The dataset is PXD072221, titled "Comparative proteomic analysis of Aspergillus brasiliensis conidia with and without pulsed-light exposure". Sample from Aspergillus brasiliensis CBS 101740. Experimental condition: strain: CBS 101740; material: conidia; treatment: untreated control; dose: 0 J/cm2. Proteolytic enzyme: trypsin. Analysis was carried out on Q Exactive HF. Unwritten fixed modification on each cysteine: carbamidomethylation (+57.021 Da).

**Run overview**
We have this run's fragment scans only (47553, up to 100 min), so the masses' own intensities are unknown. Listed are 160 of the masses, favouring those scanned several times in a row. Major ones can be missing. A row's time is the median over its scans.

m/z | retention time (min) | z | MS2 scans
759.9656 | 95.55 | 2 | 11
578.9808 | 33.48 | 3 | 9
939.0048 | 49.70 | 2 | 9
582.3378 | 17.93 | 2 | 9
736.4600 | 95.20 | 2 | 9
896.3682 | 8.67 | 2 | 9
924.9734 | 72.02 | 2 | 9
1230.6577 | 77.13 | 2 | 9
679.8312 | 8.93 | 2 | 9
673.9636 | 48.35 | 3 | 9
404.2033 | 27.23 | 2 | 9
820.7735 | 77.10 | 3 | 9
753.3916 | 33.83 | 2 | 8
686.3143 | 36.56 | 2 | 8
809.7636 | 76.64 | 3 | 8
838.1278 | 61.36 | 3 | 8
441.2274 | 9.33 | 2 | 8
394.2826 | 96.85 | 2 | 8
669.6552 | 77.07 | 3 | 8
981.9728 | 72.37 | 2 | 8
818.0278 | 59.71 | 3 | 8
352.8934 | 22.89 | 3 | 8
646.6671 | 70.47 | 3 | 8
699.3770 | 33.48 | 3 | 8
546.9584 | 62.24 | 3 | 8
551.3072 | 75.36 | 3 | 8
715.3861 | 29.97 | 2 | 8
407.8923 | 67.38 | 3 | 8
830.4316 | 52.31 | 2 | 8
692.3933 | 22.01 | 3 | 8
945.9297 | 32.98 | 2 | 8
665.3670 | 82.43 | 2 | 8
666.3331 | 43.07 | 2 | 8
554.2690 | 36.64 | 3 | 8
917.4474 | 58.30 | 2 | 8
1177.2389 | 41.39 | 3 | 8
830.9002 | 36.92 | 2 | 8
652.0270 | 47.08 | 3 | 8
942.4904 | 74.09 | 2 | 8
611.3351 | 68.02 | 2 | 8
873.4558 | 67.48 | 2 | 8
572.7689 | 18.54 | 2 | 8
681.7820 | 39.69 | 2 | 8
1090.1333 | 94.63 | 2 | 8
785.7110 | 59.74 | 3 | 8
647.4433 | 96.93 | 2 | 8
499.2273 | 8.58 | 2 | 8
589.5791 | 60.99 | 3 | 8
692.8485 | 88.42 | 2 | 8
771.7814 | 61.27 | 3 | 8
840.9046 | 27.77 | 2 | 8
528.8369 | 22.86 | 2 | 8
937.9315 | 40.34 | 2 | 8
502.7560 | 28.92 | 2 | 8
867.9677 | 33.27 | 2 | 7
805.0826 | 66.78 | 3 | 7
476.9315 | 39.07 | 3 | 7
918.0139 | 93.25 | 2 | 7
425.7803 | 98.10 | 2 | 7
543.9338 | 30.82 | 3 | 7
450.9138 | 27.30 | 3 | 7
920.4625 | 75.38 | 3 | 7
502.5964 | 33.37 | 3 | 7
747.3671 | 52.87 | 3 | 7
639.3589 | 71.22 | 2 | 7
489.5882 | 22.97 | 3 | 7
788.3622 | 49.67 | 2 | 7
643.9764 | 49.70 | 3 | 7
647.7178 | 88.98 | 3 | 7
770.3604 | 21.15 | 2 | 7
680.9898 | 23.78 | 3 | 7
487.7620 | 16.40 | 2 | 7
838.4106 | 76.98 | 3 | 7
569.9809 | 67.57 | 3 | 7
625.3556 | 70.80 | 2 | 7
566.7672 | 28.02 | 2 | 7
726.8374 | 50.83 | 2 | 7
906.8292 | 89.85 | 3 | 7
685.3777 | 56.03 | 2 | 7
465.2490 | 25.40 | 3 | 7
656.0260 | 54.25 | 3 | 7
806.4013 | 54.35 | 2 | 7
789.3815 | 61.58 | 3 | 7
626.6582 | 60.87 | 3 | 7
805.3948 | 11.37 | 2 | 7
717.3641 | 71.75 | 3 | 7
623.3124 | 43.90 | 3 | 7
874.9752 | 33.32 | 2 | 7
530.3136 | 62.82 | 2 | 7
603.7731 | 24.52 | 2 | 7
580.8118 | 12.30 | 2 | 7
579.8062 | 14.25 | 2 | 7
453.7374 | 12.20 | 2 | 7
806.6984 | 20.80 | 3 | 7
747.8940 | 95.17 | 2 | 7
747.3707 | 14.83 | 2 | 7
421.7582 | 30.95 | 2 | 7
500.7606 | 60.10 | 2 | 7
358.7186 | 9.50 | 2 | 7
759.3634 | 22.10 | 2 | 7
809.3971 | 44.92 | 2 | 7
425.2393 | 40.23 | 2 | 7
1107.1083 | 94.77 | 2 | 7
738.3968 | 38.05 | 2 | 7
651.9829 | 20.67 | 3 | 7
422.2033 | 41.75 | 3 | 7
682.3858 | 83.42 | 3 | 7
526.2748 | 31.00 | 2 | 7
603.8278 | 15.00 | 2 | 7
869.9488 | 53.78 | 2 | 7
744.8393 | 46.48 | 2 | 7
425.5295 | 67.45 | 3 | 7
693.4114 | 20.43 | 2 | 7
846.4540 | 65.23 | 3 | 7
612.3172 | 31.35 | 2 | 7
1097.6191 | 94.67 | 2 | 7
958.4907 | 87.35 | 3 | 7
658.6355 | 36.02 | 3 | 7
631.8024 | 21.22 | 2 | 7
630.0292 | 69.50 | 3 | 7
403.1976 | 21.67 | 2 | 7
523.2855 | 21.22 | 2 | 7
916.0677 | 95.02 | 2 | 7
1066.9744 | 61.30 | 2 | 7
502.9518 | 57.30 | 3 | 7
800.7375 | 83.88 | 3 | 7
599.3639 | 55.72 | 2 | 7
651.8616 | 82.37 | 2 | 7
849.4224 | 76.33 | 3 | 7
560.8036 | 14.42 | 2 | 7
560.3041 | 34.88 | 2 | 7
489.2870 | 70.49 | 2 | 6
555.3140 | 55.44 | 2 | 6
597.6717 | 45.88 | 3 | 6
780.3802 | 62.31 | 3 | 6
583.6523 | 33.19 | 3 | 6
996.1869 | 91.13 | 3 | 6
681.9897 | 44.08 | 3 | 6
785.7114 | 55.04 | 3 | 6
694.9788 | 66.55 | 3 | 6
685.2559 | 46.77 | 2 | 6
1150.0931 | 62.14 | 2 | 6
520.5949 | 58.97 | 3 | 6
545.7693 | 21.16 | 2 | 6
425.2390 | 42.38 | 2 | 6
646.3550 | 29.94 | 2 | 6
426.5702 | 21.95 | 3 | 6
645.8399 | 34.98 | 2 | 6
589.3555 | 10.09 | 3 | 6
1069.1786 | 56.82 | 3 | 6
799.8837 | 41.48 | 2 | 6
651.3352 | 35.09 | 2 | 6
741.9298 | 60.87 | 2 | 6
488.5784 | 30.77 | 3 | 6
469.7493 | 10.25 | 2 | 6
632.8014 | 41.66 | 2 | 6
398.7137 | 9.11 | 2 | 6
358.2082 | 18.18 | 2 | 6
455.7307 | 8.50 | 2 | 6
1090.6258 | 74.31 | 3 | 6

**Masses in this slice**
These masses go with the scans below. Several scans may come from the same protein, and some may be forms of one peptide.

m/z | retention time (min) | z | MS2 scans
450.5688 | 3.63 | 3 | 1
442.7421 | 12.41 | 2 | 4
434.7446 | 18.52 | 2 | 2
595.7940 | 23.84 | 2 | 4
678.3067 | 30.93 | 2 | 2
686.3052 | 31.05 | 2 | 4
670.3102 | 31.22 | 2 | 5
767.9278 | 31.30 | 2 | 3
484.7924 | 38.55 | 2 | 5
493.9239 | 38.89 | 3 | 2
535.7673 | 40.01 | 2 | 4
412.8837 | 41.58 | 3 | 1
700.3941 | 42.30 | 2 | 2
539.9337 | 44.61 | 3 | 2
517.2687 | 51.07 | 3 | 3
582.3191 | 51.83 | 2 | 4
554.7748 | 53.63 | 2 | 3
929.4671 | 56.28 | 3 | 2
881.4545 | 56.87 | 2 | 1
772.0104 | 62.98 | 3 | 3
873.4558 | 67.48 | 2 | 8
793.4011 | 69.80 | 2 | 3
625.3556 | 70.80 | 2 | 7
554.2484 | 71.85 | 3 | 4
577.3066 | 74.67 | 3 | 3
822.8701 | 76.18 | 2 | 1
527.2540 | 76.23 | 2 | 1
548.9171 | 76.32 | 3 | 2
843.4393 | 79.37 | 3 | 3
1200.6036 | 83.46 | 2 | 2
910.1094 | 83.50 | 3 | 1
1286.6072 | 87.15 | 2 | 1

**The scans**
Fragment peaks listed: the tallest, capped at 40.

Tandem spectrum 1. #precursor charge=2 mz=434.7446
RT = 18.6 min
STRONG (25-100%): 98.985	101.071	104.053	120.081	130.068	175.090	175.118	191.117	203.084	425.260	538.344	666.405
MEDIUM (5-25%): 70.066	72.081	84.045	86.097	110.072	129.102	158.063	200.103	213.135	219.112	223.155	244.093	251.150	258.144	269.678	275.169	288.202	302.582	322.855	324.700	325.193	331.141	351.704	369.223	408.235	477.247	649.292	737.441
Peptide: MAQLHLR, firm, 99%
Source protein: Nephrocystin 3-like N-terminal domain-containing protein (ASPBRDRAFT_162737, A0A1L9U5M6)
Peak identities: 175.118 y1, 288.202 y2, 425.260 y3, 538.344 y4, 269.678 y4 2+, 666.405 y5, 737.441 y6, 369.223 y6 2+, 203.084 b2, 331.141 b3, 408.235 y3-NH3, 325.193 y5-NH3 2+, 175.090 a2, 200.103 internal-AQ, 223.155 internal-LH-CO, 251.150 internal-LH, 84.045 imm Q-NH3, 86.097 imm L/I, 101.071 imm Q, 104.053 imm M, 110.072 imm H

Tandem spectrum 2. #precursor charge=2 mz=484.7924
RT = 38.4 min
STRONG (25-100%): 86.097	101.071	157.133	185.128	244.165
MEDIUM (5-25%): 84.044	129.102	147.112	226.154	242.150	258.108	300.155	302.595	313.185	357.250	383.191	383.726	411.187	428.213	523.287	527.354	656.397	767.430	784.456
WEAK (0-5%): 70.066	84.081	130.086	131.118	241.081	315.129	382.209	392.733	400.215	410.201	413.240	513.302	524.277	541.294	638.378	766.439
Peptide: ALQEGLLPK, firm, 99%
Source protein: Nephrocystin 3-like N-terminal domain-containing protein (ASPBRDRAFT_162737, A0A1L9U5M6)
Peak identities: 147.112 y1, 244.165 y2, 357.250 y3, 527.354 y5, 656.397 y6, 784.456 y7, 392.733 y7 2+, 185.128 b2, 313.185 b3, 129.102 y1-H2O, 130.086 y1-NH3, 226.154 y2-H2O, 766.439 y7-H2O, 767.430 y7-NH3, 383.726 y7-H2O 2+, 157.133 a2, 242.150 internal-LQ, 258.108 internal-QE, 300.155 internal-EGL, 315.129 internal-QEG, 413.240 internal-EGLL, 428.213 internal-LQEG, 70.066 imm P, 84.044 imm E-H2O, 84.081 imm K-NH3, 86.097 imm L/I, 101.071 imm Q

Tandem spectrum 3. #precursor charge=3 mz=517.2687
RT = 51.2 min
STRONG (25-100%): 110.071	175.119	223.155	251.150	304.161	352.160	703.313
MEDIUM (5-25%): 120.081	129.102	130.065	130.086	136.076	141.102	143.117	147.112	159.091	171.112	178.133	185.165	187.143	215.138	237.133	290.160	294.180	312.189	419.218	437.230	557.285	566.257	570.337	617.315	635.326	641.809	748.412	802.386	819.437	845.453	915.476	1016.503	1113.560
Peptide: HLWPTLVHFDER, firm, 99%
Source protein: Nephrocystin 3-like N-terminal domain-containing protein (ASPBRDRAFT_162737, A0A1L9U5M6)
Peak identities: 175.119 y1, 304.161 y2, 566.257 y4, 703.313 y5, 352.160 y5 2+, 802.386 y6, 915.476 y7, 1016.503 y8, 1113.560 y9, 557.285 y9 2+, 251.150 b2, 437.230 b3, 635.326 b5, 748.412 b6, 641.809 y10-NH3 2+, 419.218 b3-H2O, 617.315 b5-H2O, 223.155 a2, 187.143 internal-TL-CO, 215.138 internal-TL, 237.133 internal-VH, 294.180 internal-PTL-H2O, 312.189 internal-PTL, 110.071 imm H, 120.081 imm F, 159.091 imm W

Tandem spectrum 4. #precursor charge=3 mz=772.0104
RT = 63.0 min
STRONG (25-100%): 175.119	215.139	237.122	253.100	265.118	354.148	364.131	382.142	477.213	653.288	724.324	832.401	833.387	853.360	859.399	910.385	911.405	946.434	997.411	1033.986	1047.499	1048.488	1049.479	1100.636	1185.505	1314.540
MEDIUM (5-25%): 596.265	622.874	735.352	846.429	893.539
Peptide: TYAGYM(ox)AILESTSGEAGYEER, firm, 99%
Source protein: Nephrocystin 3-like N-terminal domain-containing protein (ASPBRDRAFT_162737, A0A1L9U5M6)
Peak identities: 175.119 y1, 596.265 y4, 653.288 y5, 724.324 y6, 853.360 y7, 910.385 y8, 997.411 y9, 1185.505 y11, 1314.540 y12, 265.118 b2, 354.148 y6-NH3 2+, 237.122 a2, 382.142 internal-YM(ox)A

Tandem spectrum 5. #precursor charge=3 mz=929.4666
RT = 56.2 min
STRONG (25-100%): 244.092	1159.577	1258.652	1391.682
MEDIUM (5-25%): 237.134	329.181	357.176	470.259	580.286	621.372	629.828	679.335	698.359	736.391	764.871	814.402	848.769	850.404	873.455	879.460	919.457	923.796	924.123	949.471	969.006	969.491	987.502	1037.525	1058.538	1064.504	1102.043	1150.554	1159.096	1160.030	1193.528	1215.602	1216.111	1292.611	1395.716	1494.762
Peptide: GADLLNEHVDEVVHVTANHDALVYR, firm, 99%
Source protein: Nephrocystin 3-like N-terminal domain-containing protein (ASPBRDRAFT_162737, A0A1L9U5M6)
Peak identities: 621.372 y5, 736.391 y6, 873.455 y7, 987.502 y8, 1058.538 y9, 1159.577 y10, 580.286 y10 2+, 1258.652 y11, 629.828 y11 2+, 1395.716 y12, 698.359 y12 2+, 1494.762 y13, 919.457 y16 2+, 969.006 y17 2+, 1037.525 y18 2+, 1102.043 y19 2+, 1215.602 y21 2+, 244.092 b3, 357.176 b4, 470.259 b5, 850.404 b8, 949.471 b9, 1064.504 b10, 1193.528 b11, 1292.611 b12, 1391.682 b13, 764.871 b14 2+, 814.402 b15 2+, 969.491 y8-H2O, 1150.554 y20-NH3 2+, 1216.111 b23-H2O 2+, 329.181 a4, 923.796 precursor-NH3 3+, 237.134 internal-HV, 924.123 precursor-NH3 3+ isotope

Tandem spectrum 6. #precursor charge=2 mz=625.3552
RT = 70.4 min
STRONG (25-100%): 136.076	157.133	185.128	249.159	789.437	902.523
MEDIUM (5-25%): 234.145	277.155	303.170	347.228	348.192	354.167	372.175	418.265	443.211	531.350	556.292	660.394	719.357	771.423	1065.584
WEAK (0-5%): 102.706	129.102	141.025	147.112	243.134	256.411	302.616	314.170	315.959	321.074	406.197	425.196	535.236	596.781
Peptide: ALYLEELALSK, firm, 99%
Source protein: Nephrocystin 3-like N-terminal domain-containing protein (ASPBRDRAFT_162737, A0A1L9U5M6)
Peak identities: 147.112 y1, 234.145 y2, 347.228 y3, 418.265 y4, 531.350 y5, 660.394 y6, 789.437 y7, 902.523 y8, 1065.584 y9, 185.128 b2, 348.192 b3, 719.357 b6, 129.102 y1-H2O, 771.423 y7-H2O, 157.133 a2, 243.134 internal-LE, 249.159 internal-LY-CO, 277.155 internal-LY, 314.170 internal-ELA, 354.167 internal-LEE-H2O, 372.175 internal-LEE, 406.197 internal-YLE, 443.211 internal-EELA, 535.236 internal-YLEE, 136.076 imm Y

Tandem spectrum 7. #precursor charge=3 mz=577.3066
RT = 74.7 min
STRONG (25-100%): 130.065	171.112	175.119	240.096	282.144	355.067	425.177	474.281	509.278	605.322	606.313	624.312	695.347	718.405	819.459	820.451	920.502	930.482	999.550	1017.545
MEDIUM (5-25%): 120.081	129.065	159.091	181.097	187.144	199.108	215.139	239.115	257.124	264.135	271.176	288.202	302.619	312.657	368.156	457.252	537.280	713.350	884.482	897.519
Peptide: QQQGLSAPTTLMWLR, firm, 99%
Source protein: Nephrocystin 3-like N-terminal domain-containing protein (ASPBRDRAFT_162737, A0A1L9U5M6)
Peak identities: 175.119 y1, 288.202 y2, 474.281 y3, 605.322 y4, 718.405 y5, 819.459 y6, 920.502 y7, 1017.545 y8, 509.278 y8 2+, 257.124 b2, 713.350 b7, 271.176 y2-NH3, 457.252 y3-NH3, 999.550 y8-H2O, 239.115 b2-H2O, 240.096 b2-NH3, 368.156 b3-NH3, 425.177 b4-NH3, 537.280 b5-H2O, 624.312 b6-H2O, 695.347 b7-H2O, 171.112 internal-GL, 181.097 internal-PT-H2O, 187.144 internal-TL-CO, 199.108 internal-PT, 215.139 internal-TL, 159.091 imm W

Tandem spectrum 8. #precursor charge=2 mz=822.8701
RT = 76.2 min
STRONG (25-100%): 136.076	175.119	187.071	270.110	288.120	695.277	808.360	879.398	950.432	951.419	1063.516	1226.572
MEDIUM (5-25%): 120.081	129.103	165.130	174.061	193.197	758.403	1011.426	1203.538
Peptide: DATMYLAALCASSDR, firm, 99%
Source protein: Nephrocystin 3-like N-terminal domain-containing protein (ASPBRDRAFT_162737, A0A1L9U5M6)
Peak identities: 175.119 y1, 695.277 y6, 808.360 y7, 879.398 y8, 950.432 y9, 1063.516 y10, 1226.572 y11, 187.071 b2, 288.120 b3, 270.110 b3-H2O, 136.076 imm Y

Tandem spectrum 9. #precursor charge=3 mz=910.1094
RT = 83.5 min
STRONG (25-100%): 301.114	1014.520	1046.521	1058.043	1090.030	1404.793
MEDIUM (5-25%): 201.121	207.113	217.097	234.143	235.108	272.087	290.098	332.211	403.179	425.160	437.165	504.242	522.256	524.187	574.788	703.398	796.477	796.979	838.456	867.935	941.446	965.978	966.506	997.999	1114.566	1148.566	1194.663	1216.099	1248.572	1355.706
Peptide: FSSDLSPLM(ox)SSLALDYAYCIFRR, good, 90%
Source protein: Nephrocystin 3-like N-terminal domain-containing protein (ASPBRDRAFT_162737, A0A1L9U5M6)
Peak identities: 1148.566 y8, 574.788 y8 2+, 867.935 y14 2+, 941.446 y15 2+, 997.999 y16 2+, 1046.521 y17 2+, 1090.030 y18 2+, 235.108 b2, 437.165 b4, 1014.520 y17-CH4SO 2+, 1058.043 y18-CH4SO 2+, 217.097 b2-H2O, 207.113 a2, 272.087 internal-SSD-H2O, 290.098 internal-SSD, 403.179 internal-SSDL

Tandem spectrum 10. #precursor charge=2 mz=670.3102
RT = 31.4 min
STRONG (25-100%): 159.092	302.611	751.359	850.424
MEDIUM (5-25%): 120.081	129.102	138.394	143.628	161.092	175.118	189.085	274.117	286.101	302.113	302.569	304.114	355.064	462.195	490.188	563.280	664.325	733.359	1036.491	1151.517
Peptide: TSDWVSTTEASR, firm, 99%
Source protein: Nephrocystin 3-like N-terminal domain-containing protein (ASPBRDRAFT_162737, A0A1L9U5M6)
Peak identities: 175.118 y1, 563.280 y5, 664.325 y6, 751.359 y7, 850.424 y8, 1036.491 y9, 1151.517 y10, 189.085 b2, 304.114 b3, 490.188 b4, 733.359 y7-H2O, 286.101 b3-H2O, 161.092 a2, 462.195 a4, 274.117 internal-DW-CO, 302.113 internal-DW, 159.092 imm W

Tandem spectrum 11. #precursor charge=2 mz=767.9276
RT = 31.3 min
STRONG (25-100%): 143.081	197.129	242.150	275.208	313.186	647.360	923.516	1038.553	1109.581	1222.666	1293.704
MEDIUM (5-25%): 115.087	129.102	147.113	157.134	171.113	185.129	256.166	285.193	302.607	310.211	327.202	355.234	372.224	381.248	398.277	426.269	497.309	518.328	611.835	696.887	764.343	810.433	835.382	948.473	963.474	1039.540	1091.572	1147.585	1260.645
Peptide: AAVALADLYEKDKK, firm, 99%
Source protein: Nephrocystin 3-like N-terminal domain-containing protein (ASPBRDRAFT_162737, A0A1L9U5M6)
Peak identities: 147.113 y1, 275.208 y2, 518.328 y4, 810.433 y6, 923.516 y7, 1038.553 y8, 1109.581 y9, 1222.666 y10, 611.835 y10 2+, 1293.704 y11, 696.887 y12 2+, 143.081 b2, 242.150 b3, 313.186 b4, 426.269 b5, 497.309 b6, 1260.645 b12, 129.102 y1-H2O, 372.224 y3-H2O, 1091.572 y9-H2O, 115.087 a2, 285.193 a4, 398.277 a5, 157.134 internal-AL-CO, 171.113 internal-AV, 185.129 internal-AL, 256.166 internal-ALA, 355.234 internal-AVAL

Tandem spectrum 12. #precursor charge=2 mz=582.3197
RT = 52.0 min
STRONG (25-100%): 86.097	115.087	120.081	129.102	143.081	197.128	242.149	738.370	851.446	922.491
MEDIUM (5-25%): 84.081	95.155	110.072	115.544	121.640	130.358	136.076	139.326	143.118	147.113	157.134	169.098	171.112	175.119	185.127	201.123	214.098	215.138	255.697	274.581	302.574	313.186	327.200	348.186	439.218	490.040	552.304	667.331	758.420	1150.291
Compared with scan 11, the neutral mass is about 371.22 Da lighter. Recurring here: that scan's b2, b3, b4 and y1. Shifted by that mass: that scan's y6 to 439.218 (y3 here), y7 to 552.304 (y4 here), y8 to 667.331 (y5 here), y9 to 738.370 (y6 here), y10 to 851.446 (y7 here).
Peptide: AAVALADLYEK, firm, 99%
Source protein: Nephrocystin 3-like N-terminal domain-containing protein (ASPBRDRAFT_162737, A0A1L9U5M6)
Peak identities: 147.113 y1, 439.218 y3, 552.304 y4, 667.331 y5, 738.370 y6, 851.446 y7, 922.491 y8, 143.081 b2, 242.149 b3, 313.186 b4, 129.102 y1-H2O, 115.087 a2, 143.118 internal-AV-CO, 157.134 internal-AL-CO, 171.112 internal-AV, 185.127 internal-AL, 84.081 imm K-NH3, 86.097 imm L/I, 136.076 imm Y

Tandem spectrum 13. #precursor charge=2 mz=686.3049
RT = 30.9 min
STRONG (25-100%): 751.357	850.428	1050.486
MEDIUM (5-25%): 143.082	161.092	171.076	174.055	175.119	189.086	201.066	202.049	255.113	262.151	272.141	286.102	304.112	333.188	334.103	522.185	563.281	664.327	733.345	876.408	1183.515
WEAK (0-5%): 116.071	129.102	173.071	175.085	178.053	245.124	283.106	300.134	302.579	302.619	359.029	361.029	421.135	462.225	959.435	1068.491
Compared with scan 10, this peptide measures about 31.99 Da heavier. Shared peaks include scan 10's b2, b3, y1, y5, y6, y7 and y8. Moved by the same mass: that scan's b4 to 522.185, y9 to 1068.491, y10 to 1183.515.
Peptide: TSDW(diox)VSTTEASR, good, 90%
Source protein: Nephrocystin 3-like N-terminal domain-containing protein (ASPBRDRAFT_162737, A0A1L9U5M6)
Peak identities: 175.119 y1, 262.151 y2, 333.188 y3, 462.225 y4, 563.281 y5, 664.327 y6, 751.357 y7, 850.428 y8, 1068.491 y9, 1183.515 y10, 189.086 b2, 304.112 b3, 522.185 b4, 245.124 y2-NH3, 733.345 y7-H2O, 1050.486 y9-H2O, 171.076 b2-H2O, 286.102 b3-H2O, 161.092 a2, 334.103 internal-DW(diox), 421.135 internal-SDW(diox)

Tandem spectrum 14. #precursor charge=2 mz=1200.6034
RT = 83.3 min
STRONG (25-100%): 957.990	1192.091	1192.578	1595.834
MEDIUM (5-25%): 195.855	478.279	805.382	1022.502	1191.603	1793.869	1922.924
Peptide: NLEEYRPALFVANFEEVFGR, good, 90%
Source protein: Nephrocystin 3-like N-terminal domain-containing protein (ASPBRDRAFT_162737, A0A1L9U5M6)
Peak identities: 478.279 y4, 1595.834 y14, 957.990 y16 2+, 1022.502 y17 2+, 805.382 b6, 1793.869 b15, 1922.924 b16, 1191.603 precursor-H2O 2+, 1192.091 precursor-NH3 2+

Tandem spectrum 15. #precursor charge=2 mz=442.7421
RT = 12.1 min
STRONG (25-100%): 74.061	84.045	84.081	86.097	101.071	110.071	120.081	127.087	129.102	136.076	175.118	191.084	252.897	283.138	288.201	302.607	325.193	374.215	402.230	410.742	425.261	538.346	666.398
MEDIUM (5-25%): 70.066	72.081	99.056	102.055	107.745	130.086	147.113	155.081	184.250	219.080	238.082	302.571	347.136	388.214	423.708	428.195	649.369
Compared with scan 1, this peptide measures about 16.00 Da heavier. Recurring here: scan 1's y1, y2, y3, y4 and y5. Moved by the same mass: that scan's b2 to 219.080, b3 to 347.136.
Peptide: M(ox)AQLHLR, firm, 99%
Source protein: Nephrocystin 3-like N-terminal domain-containing protein (ASPBRDRAFT_162737, A0A1L9U5M6)
Peak identities: 175.118 y1, 288.201 y2, 425.261 y3, 538.346 y4, 666.398 y5, 219.080 b2, 347.136 b3, 649.369 y5-NH3, 325.193 y5-NH3 2+, 155.081 b2-CH4SO, 283.138 b3-CH4SO, 191.084 a2, 410.742 precursor-CH4SO 2+, 84.045 imm Q-NH3, 86.097 imm L/I, 101.071 imm Q, 110.071 imm H

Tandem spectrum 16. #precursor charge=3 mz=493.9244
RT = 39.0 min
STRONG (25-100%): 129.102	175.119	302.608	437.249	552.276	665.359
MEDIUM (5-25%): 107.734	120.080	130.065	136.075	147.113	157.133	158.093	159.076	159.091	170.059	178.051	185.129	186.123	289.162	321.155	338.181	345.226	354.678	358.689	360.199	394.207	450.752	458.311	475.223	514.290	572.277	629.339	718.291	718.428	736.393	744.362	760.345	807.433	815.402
Peptide: DKKWDAALDVYR, firm, 98%
Source protein: Nephrocystin 3-like N-terminal domain-containing protein (ASPBRDRAFT_162737, A0A1L9U5M6)
Peak identities: 175.119 y1, 338.181 y2, 437.249 y3, 552.276 y4, 665.359 y5, 736.393 y6, 807.433 y7, 744.362 b6, 815.402 b7, 158.093 y1-NH3, 321.155 y2-NH3, 157.133 internal-AL-CO, 185.129 internal-AL, 136.075 imm Y, 159.091 imm W

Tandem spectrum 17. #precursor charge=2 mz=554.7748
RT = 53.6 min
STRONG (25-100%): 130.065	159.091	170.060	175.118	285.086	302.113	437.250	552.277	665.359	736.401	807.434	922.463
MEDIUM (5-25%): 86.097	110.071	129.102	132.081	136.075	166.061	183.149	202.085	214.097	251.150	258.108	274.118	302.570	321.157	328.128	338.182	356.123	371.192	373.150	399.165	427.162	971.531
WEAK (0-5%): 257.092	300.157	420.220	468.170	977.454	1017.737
Compared with scan 16, this peptide measures about 371.22 Da lighter. Recurring here: that scan's y1, y2, y3, y4, y5, y6 and y7. Moved by the same mass: that scan's b6 to 373.150 (b3 here).
Peptide: WDAALDVYR, firm, 99%
Source protein: Nephrocystin 3-like N-terminal domain-containing protein (ASPBRDRAFT_162737, A0A1L9U5M6)
Peak identities: 175.118 y1, 338.182 y2, 437.250 y3, 552.277 y4, 665.359 y5, 736.401 y6, 807.434 y7, 922.463 y8, 302.113 b2, 373.150 b3, 321.157 y2-NH3, 420.220 y3-NH3, 274.118 a2, 258.108 internal-DAA, 300.157 internal-ALD, 371.192 internal-DAAL, 86.097 imm L/I, 136.075 imm Y, 159.091 imm W

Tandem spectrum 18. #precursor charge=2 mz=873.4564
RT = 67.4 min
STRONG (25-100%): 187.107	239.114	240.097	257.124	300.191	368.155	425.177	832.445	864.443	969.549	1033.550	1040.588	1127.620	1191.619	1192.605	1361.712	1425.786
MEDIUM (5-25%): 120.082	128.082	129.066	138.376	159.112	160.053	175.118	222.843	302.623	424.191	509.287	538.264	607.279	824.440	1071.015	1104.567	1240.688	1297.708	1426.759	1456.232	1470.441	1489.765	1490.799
Compared with scan 7, the neutral mass is about 16.00 Da heavier. Recurring here: that scan's b2 and y1. Moved by the same mass: that scan's y8 to 1033.550.
Peptide: QQQGLSAPTTLM(ox)WLR, good, 90%
Source protein: Nephrocystin 3-like N-terminal domain-containing protein (ASPBRDRAFT_162737, A0A1L9U5M6)
Peak identities: 175.118 y1, 1033.550 y8, 1104.567 y9, 1191.619 y10, 1361.712 y12, 1489.765 y13, 257.124 b2, 969.549 y8-CH4SO, 1040.588 y9-CH4SO, 1127.620 y10-CH4SO, 1425.786 y13-CH4SO, 239.114 b2-H2O, 240.097 b2-NH3, 368.155 b3-NH3, 424.191 b4-H2O, 425.177 b4-NH3, 538.264 b5-NH3, 864.443 precursor-H2O 2+

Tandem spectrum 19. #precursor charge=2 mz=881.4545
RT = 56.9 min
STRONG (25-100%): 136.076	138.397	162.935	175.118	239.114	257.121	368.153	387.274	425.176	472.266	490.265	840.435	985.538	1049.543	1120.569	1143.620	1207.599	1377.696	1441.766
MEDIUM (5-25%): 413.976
Peptide: QQQGLSAPTTLM(ox)W(ox)LR, tentative, 40%
Source protein: Nephrocystin 3-like N-terminal domain-containing protein (ASPBRDRAFT_162737, A0A1L9U5M6), if the peptide is right
Peak identities: 175.118 y1, 490.265 y3, 1049.543 y8, 1120.569 y9, 1207.599 y10, 1377.696 y12, 257.121 b2, 985.538 y8-CH4SO, 1441.766 y13-CH4SO, 239.114 b2-H2O, 368.153 b3-NH3, 425.176 b4-NH3

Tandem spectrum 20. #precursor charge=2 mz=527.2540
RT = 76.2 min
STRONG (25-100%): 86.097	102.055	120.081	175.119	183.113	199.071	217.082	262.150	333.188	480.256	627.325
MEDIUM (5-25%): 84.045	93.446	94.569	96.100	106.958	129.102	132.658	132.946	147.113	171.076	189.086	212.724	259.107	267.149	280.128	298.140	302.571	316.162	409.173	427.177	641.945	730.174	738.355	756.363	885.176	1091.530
Peptide: (pyro)-QVSEFFASR, firm, 99%
Source protein: Nephrocystin 3-like N-terminal domain-containing protein (ASPBRDRAFT_162737, A0A1L9U5M6)
Peak identities: 175.119 y1, 262.150 y2, 333.188 y3, 480.256 y4, 627.325 y5, 756.363 y6, 298.140 b3, 427.177 b4, 316.162 y3-NH3, 738.355 y6-H2O, 280.128 b3-H2O, 409.173 b4-H2O, 84.045 a1, 183.113 a2, 189.086 internal-SE-CO, 199.071 internal-SE-H2O, 217.082 internal-SE, 102.055 imm E, 120.081 imm F

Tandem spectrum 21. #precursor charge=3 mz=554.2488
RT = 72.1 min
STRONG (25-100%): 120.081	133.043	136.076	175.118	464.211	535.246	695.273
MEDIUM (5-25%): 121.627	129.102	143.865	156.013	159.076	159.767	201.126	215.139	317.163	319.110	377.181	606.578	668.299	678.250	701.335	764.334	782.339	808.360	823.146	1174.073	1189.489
Against scan 8, this peptide measures about 16.00 Da heavier. The peaks in common include that scan's y1, y6 and y7.
Peptide: DATM(ox)YLAALCASSDR, firm, 99%
Source protein: Nephrocystin 3-like N-terminal domain-containing protein (ASPBRDRAFT_162737, A0A1L9U5M6)
Peak identities: 175.118 y1, 377.181 y3, 464.211 y4, 535.246 y5, 695.273 y6, 808.360 y7, 782.339 b7, 678.250 y6-NH3, 764.334 b7-H2O, 159.076 a2, 133.043 imm C(cam), 136.076 imm Y

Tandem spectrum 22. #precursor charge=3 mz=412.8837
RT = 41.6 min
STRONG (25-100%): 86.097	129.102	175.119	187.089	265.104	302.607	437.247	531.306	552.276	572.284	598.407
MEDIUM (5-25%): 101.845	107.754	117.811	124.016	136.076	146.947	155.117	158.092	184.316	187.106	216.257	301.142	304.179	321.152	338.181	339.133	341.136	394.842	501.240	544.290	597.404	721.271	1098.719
Compared with scan 17, the neutral mass is about 128.09 Da heavier. Shared peaks include that scan's y1, y2, y3 and y4. Shifted by that mass: that scan's b3 to 501.240 (b4 here).
Peptide: KWDAALDVYR, firm, 99%
Source protein: Nephrocystin 3-like N-terminal domain-containing protein (ASPBRDRAFT_162737, A0A1L9U5M6)
Peak identities: 175.119 y1, 338.181 y2, 437.247 y3, 552.276 y4, 158.092 b2 2+, 501.240 b4, 572.284 b5, 321.152 y2-NH3, 86.097 imm L/I, 136.076 imm Y

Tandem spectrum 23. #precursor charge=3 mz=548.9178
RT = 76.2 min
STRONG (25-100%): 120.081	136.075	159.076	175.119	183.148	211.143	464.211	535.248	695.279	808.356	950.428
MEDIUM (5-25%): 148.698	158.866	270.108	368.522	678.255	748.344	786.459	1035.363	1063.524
Same neutral mass as scan 8, at another charge and at about the same time. Recurring here: that scan's y1, y6, y7, y9 and y10.
Peptide: DATMYLAALCASSDR, firm, 99%
Source protein: Nephrocystin 3-like N-terminal domain-containing protein (ASPBRDRAFT_162737, A0A1L9U5M6)
Peak identities: 175.119 y1, 464.211 y4, 535.248 y5, 695.279 y6, 808.356 y7, 950.428 y9, 1063.524 y10, 678.255 y6-NH3, 270.108 b3-H2O, 748.344 b7-H2O, 159.076 a2, 136.075 imm Y

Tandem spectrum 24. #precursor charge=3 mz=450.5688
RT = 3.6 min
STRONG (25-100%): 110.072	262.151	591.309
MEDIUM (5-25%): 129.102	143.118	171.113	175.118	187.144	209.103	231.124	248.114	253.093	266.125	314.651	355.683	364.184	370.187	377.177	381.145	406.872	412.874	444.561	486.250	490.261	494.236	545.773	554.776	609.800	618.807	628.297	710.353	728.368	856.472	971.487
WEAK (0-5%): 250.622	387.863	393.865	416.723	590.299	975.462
Peptide: LGAHDKHTLDSR, firm, 99%
Source protein: Nephrocystin 3-like N-terminal domain-containing protein (ASPBRDRAFT_162737, A0A1L9U5M6)
Peak identities: 175.118 y1, 262.151 y2, 377.177 y3, 490.261 y4, 591.309 y5, 728.368 y6, 856.472 y7, 971.487 y8, 486.250 y8 2+, 554.776 y9 2+, 370.187 y9 3+, 590.299 y10 2+, 393.865 y10 3+, 618.807 y11 2+, 412.874 y11 3+, 171.113 b2, 494.236 b5, 710.353 y6-H2O, 355.683 y6-H2O 2+, 545.773 y9-H2O 2+, 609.800 y11-H2O 2+, 143.118 a2, 444.561 precursor-H2O 3+, 209.103 internal-AH, 253.093 internal-HD, 266.125 internal-GAH, 110.072 imm H

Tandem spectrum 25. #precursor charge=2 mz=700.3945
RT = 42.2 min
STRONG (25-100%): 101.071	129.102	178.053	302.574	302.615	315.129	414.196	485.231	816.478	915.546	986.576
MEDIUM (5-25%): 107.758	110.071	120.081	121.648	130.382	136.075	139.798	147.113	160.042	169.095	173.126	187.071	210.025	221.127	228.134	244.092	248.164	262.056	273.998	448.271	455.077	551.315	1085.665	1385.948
Peptide: ADQVAVPAVTTVTK, firm, 99%
Source protein: Nephrocystin 3-like N-terminal domain-containing protein (ASPBRDRAFT_162737, A0A1L9U5M6)
Peak identities: 147.113 y1, 248.164 y2, 448.271 y4, 816.478 y8, 915.546 y9, 986.576 y10, 1085.665 y11, 187.071 b2, 315.129 b3, 414.196 b4, 485.231 b5, 129.102 y1-H2O, 101.071 imm Q

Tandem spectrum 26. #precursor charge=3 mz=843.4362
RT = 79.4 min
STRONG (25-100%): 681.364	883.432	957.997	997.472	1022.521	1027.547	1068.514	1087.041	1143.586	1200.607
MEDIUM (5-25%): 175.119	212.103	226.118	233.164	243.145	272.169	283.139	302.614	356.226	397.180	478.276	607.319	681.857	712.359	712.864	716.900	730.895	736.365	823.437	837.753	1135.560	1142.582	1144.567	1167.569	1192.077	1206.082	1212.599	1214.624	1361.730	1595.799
Compared with scan 14, the neutral mass is about 128.09 Da heavier. Recurring here: scan 14's y4, y14, y16 2+ and y17 2+.
Peptide: KNLEEYRPALFVANFEEVFGR, firm, 99%
Source protein: Nephrocystin 3-like N-terminal domain-containing protein (ASPBRDRAFT_162737, A0A1L9U5M6)
Peak identities: 175.119 y1, 478.276 y4, 607.319 y5, 736.365 y6, 883.432 y7, 997.472 y8, 1068.514 y9, 1167.569 y10, 1595.799 y14, 957.997 y16 2+, 1022.521 y17 2+, 1087.041 y18 2+, 1143.586 y19 2+, 1200.607 y20 2+, 243.145 b2, 356.226 b3, 1361.730 b11, 681.364 b11 2+, 730.895 b12 2+, 823.437 b14 2+, 1192.077 y20-NH3 2+, 226.118 b2-NH3, 837.753 precursor-NH3 3+

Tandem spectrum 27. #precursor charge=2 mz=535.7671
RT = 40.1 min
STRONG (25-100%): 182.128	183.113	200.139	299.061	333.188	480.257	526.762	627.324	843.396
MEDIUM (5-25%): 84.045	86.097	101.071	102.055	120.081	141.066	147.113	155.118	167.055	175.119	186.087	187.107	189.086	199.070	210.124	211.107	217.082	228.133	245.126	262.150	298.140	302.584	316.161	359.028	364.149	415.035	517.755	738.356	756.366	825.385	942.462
Relative to scan 20, this peptide measures about 17.03 Da heavier. The peaks in common include scan 20's y1, y2, y3, y4, y5 and y6.
Peptide: QVSEFFASR, firm, 99%
Source protein: Nephrocystin 3-like N-terminal domain-containing protein (ASPBRDRAFT_162737, A0A1L9U5M6)
Peak identities: 175.119 y1, 262.150 y2, 333.188 y3, 480.257 y4, 627.324 y5, 756.366 y6, 843.396 y7, 942.462 y8, 228.133 b2, 245.126 y2-NH3, 316.161 y3-NH3, 825.385 y7-H2O, 210.124 b2-H2O, 211.107 b2-NH3, 298.140 b3-NH3, 101.071 a1, 200.139 a2, 526.762 precursor-H2O 2+, 187.107 internal-VS, 189.086 internal-SE-CO, 199.070 internal-SE-H2O, 217.082 internal-SE, 364.149 internal-SEF, 84.045 imm E-H2O, 102.055 imm E, 120.081 imm F

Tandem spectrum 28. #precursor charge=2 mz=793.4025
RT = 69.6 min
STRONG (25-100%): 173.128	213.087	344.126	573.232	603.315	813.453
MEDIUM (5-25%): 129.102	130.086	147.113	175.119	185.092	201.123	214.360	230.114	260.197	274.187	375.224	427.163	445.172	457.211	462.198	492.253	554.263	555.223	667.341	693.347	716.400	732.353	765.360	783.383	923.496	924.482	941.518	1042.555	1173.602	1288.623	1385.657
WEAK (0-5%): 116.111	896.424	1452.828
Peptide: SLPDMTQPLPMDIK, firm, 99%
Source protein: Nephrocystin 3-like N-terminal domain-containing protein (ASPBRDRAFT_162737, A0A1L9U5M6)
Peak identities: 147.113 y1, 260.197 y2, 375.224 y3, 603.315 y5, 716.400 y6, 813.453 y7, 941.518 y8, 1042.555 y9, 1173.602 y10, 1288.623 y11, 693.347 y12 2+, 201.123 b2, 129.102 y1-H2O, 130.086 y1-NH3, 923.496 y8-H2O, 924.482 y8-NH3, 173.128 a2, 185.092 internal-PD-CO, 213.087 internal-PD, 230.114 internal-TQ, 344.126 internal-PDM, 445.172 internal-PDMT, 457.211 internal-LPDM, 554.263 internal-PLPMD, 573.232 internal-PDMTQ

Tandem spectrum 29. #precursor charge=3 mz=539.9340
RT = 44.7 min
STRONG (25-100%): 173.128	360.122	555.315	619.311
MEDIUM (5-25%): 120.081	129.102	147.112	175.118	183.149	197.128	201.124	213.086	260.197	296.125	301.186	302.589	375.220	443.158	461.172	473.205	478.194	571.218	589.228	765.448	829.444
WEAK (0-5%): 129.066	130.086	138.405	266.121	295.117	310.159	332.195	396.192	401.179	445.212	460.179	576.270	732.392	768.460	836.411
Compared with scan 28, the neutral mass is about 31.99 Da heavier. Recurring here: that scan's b2, y1, y2 and y3.
Peptide: SLPDM(ox)TQPLPM(ox)DIK, firm, 99%
Source protein: Nephrocystin 3-like N-terminal domain-containing protein (ASPBRDRAFT_162737, A0A1L9U5M6)
Peak identities: 147.112 y1, 260.197 y2, 375.220 y3, 619.311 y5, 310.159 y5 2+, 732.392 y6, 829.444 y7, 201.124 b2, 129.102 y1-H2O, 130.086 y1-NH3, 555.315 y5-CH4SO, 765.448 y7-CH4SO, 173.128 a2, 213.086 internal-PD, 360.122 internal-PDM(ox), 461.172 internal-PDM(ox)T, 473.205 internal-LPDM(ox), 589.228 internal-PDM(ox)TQ

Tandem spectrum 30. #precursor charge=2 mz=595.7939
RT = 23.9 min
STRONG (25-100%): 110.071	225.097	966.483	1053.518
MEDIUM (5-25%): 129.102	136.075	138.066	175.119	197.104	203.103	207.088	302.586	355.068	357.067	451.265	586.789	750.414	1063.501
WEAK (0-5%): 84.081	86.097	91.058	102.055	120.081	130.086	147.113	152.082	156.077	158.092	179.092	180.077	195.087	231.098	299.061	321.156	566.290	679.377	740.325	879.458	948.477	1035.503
Peptide: HSSEAIDLYR, firm, 99%
Source protein: Nephrocystin 3-like N-terminal domain-containing protein (ASPBRDRAFT_162737, A0A1L9U5M6)
Peak identities: 175.119 y1, 451.265 y3, 566.290 y4, 679.377 y5, 750.414 y6, 879.458 y7, 966.483 y8, 1053.518 y9, 225.097 b2, 740.325 b7, 158.092 y1-NH3, 321.156 y2-NH3, 948.477 y8-H2O, 1035.503 y9-H2O, 207.088 b2-H2O, 197.104 a2, 586.789 precursor-H2O 2+, 86.097 imm L/I, 102.055 imm E, 110.071 imm H, 136.075 imm Y

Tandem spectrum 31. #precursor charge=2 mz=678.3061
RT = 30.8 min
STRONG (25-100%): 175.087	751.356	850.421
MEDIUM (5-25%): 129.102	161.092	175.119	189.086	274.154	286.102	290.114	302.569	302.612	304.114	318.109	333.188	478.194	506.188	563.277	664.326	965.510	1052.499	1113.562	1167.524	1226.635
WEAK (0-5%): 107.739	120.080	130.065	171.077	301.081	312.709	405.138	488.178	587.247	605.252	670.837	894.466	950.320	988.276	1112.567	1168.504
Against scan 10, this peptide measures about 15.99 Da heavier. The peaks in common include scan 10's b2, b3, y1, y5, y6, y7 and y8. Shifted by that mass: that scan's b4 to 506.188, y9 to 1052.499, y10 to 1167.524.
Peptide: TSDW(ox)VSTTEASR, good, 90%
Source protein: Nephrocystin 3-like N-terminal domain-containing protein (ASPBRDRAFT_162737, A0A1L9U5M6)
Peak identities: 175.119 y1, 333.188 y3, 563.277 y5, 664.326 y6, 751.356 y7, 850.421 y8, 1052.499 y9, 1167.524 y10, 189.086 b2, 304.114 b3, 506.188 b4, 605.252 b5, 171.077 b2-H2O, 286.102 b3-H2O, 488.178 b4-H2O, 587.247 b5-H2O, 161.092 a2, 478.194 a4, 290.114 internal-DW(ox)-CO, 318.109 internal-DW(ox), 405.138 internal-SDW(ox)

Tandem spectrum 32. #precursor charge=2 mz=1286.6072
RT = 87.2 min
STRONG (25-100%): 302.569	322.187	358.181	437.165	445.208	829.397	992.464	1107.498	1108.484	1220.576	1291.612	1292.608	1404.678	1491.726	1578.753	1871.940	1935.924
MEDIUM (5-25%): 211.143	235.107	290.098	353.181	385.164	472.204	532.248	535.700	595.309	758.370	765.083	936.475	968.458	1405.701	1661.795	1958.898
Against scan 9, this peptide measures about 156.11 Da lighter. Shared peaks include that scan's b2 and b4. Moved by the same mass, divided by the ion's charge: that scan's y8 to 992.464 (y7 here), y17 2+ to 968.458 (y16 2+ here).
Peptide: FSSDLSPLM(ox)SSLALDYAYCIFR, firm, 99%
Source protein: Nephrocystin 3-like N-terminal domain-containing protein (ASPBRDRAFT_162737, A0A1L9U5M6)
Peak identities: 322.187 y2, 595.309 y4, 758.370 y5, 829.397 y6, 992.464 y7, 1107.498 y8, 1220.576 y9, 1291.612 y10, 1404.678 y11, 1491.726 y12, 1578.753 y13, 1935.924 y16, 968.458 y16 2+, 235.107 b2, 437.165 b4, 1661.795 y14-CH4SO, 1871.940 y16-CH4SO, 936.475 y16-CH4SO 2+, 532.248 b5-H2O, 211.143 internal-PL, 290.098 internal-SSD, 358.181 internal-PLM(ox), 445.208 internal-SPLM(ox), 1292.608 y10 isotope

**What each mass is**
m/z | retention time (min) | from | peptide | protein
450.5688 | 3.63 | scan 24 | LGAHDKHTLDSR | Nephrocystin 3-like N-terminal domain-containing protein (A0A1L9U5M6)
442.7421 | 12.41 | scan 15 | M(ox)AQLHLR | Nephrocystin 3-like N-terminal domain-containing protein (A0A1L9U5M6)
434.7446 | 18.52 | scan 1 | MAQLHLR | Nephrocystin 3-like N-terminal domain-containing protein (A0A1L9U5M6)
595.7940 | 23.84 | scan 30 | HSSEAIDLYR | Nephrocystin 3-like N-terminal domain-containing protein (A0A1L9U5M6)
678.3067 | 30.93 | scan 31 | TSDW(ox)VSTTEASR | Nephrocystin 3-like N-terminal domain-containing protein (A0A1L9U5M6)
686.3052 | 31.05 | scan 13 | TSDW(diox)VSTTEASR | Nephrocystin 3-like N-terminal domain-containing protein (A0A1L9U5M6)
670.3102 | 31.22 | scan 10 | TSDWVSTTEASR | Nephrocystin 3-like N-terminal domain-containing protein (A0A1L9U5M6)
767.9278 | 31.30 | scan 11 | AAVALADLYEKDKK | Nephrocystin 3-like N-terminal domain-containing protein (A0A1L9U5M6)
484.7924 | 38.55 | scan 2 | ALQEGLLPK | Nephrocystin 3-like N-terminal domain-containing protein (A0A1L9U5M6)
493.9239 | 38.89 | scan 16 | DKKWDAALDVYR | Nephrocystin 3-like N-terminal domain-containing protein (A0A1L9U5M6)
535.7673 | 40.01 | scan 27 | QVSEFFASR | Nephrocystin 3-like N-terminal domain-containing protein (A0A1L9U5M6)
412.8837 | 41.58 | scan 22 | KWDAALDVYR | Nephrocystin 3-like N-terminal domain-containing protein (A0A1L9U5M6)
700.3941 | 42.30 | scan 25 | ADQVAVPAVTTVTK | Nephrocystin 3-like N-terminal domain-containing protein (A0A1L9U5M6)
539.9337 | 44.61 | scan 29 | SLPDM(ox)TQPLPM(ox)DIK | Nephrocystin 3-like N-terminal domain-containing protein (A0A1L9U5M6)
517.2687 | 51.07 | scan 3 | HLWPTLVHFDER | Nephrocystin 3-like N-terminal domain-containing protein (A0A1L9U5M6)
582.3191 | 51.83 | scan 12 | AAVALADLYEK | Nephrocystin 3-like N-terminal domain-containing protein (A0A1L9U5M6)
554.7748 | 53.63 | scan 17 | WDAALDVYR | Nephrocystin 3-like N-terminal domain-containing protein (A0A1L9U5M6)
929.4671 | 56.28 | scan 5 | GADLLNEHVDEVVHVTANHDALVYR | Nephrocystin 3-like N-terminal domain-containing protein (A0A1L9U5M6)
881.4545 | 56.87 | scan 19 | QQQGLSAPTTLM(ox)W(ox)LR (only a guess) | Nephrocystin 3-like N-terminal domain-containing protein (A0A1L9U5M6), if the peptide is right
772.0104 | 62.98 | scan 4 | TYAGYM(ox)AILESTSGEAGYEER | Nephrocystin 3-like N-terminal domain-containing protein (A0A1L9U5M6)
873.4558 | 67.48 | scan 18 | QQQGLSAPTTLM(ox)WLR | Nephrocystin 3-like N-terminal domain-containing protein (A0A1L9U5M6)
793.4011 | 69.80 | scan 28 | SLPDMTQPLPMDIK | Nephrocystin 3-like N-terminal domain-containing protein (A0A1L9U5M6)
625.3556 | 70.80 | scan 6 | ALYLEELALSK | Nephrocystin 3-like N-terminal domain-containing protein (A0A1L9U5M6)
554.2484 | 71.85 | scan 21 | DATM(ox)YLAALCASSDR | Nephrocystin 3-like N-terminal domain-containing protein (A0A1L9U5M6)
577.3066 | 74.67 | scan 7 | QQQGLSAPTTLMWLR | Nephrocystin 3-like N-terminal domain-containing protein (A0A1L9U5M6)
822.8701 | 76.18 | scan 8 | DATMYLAALCASSDR | Nephrocystin 3-like N-terminal domain-containing protein (A0A1L9U5M6)
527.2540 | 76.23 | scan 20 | (pyro)-QVSEFFASR | Nephrocystin 3-like N-terminal domain-containing protein (A0A1L9U5M6)
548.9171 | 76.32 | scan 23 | DATMYLAALCASSDR | Nephrocystin 3-like N-terminal domain-containing protein (A0A1L9U5M6)
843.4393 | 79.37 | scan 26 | KNLEEYRPALFVANFEEVFGR | Nephrocystin 3-like N-terminal domain-containing protein (A0A1L9U5M6)
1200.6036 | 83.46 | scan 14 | NLEEYRPALFVANFEEVFGR | Nephrocystin 3-like N-terminal domain-containing protein (A0A1L9U5M6)
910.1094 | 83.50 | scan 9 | FSSDLSPLM(ox)SSLALDYAYCIFRR | Nephrocystin 3-like N-terminal domain-containing protein (A0A1L9U5M6)
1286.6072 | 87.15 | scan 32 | FSSDLSPLM(ox)SSLALDYAYCIFR | Nephrocystin 3-like N-terminal domain-containing protein (A0A1L9U5M6)

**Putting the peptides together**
- Scans 1, 2, 3, 4, 5, 6, 7, 8, 9, 10, 11, 12, 13, 14, 15, 16, 17, 18, 20, 21, 22, 23, 24, 25, 26, 27, 28, 29, 30, 31 and 32: 23 peptides of Nephrocystin 3-like N-terminal domain-containing protein (ASPBRDRAFT_162737, A0A1L9U5M6). These scans cover residues 1146-1168, 1188-1201, 1222-1242, 1282-1316, 1322-1351, 1375-1399, 1404-1429, 1432-1438, 1448-1473, 1491-1515 and 1553-1573 of its 2001 residues. Scan 19 may belong here too.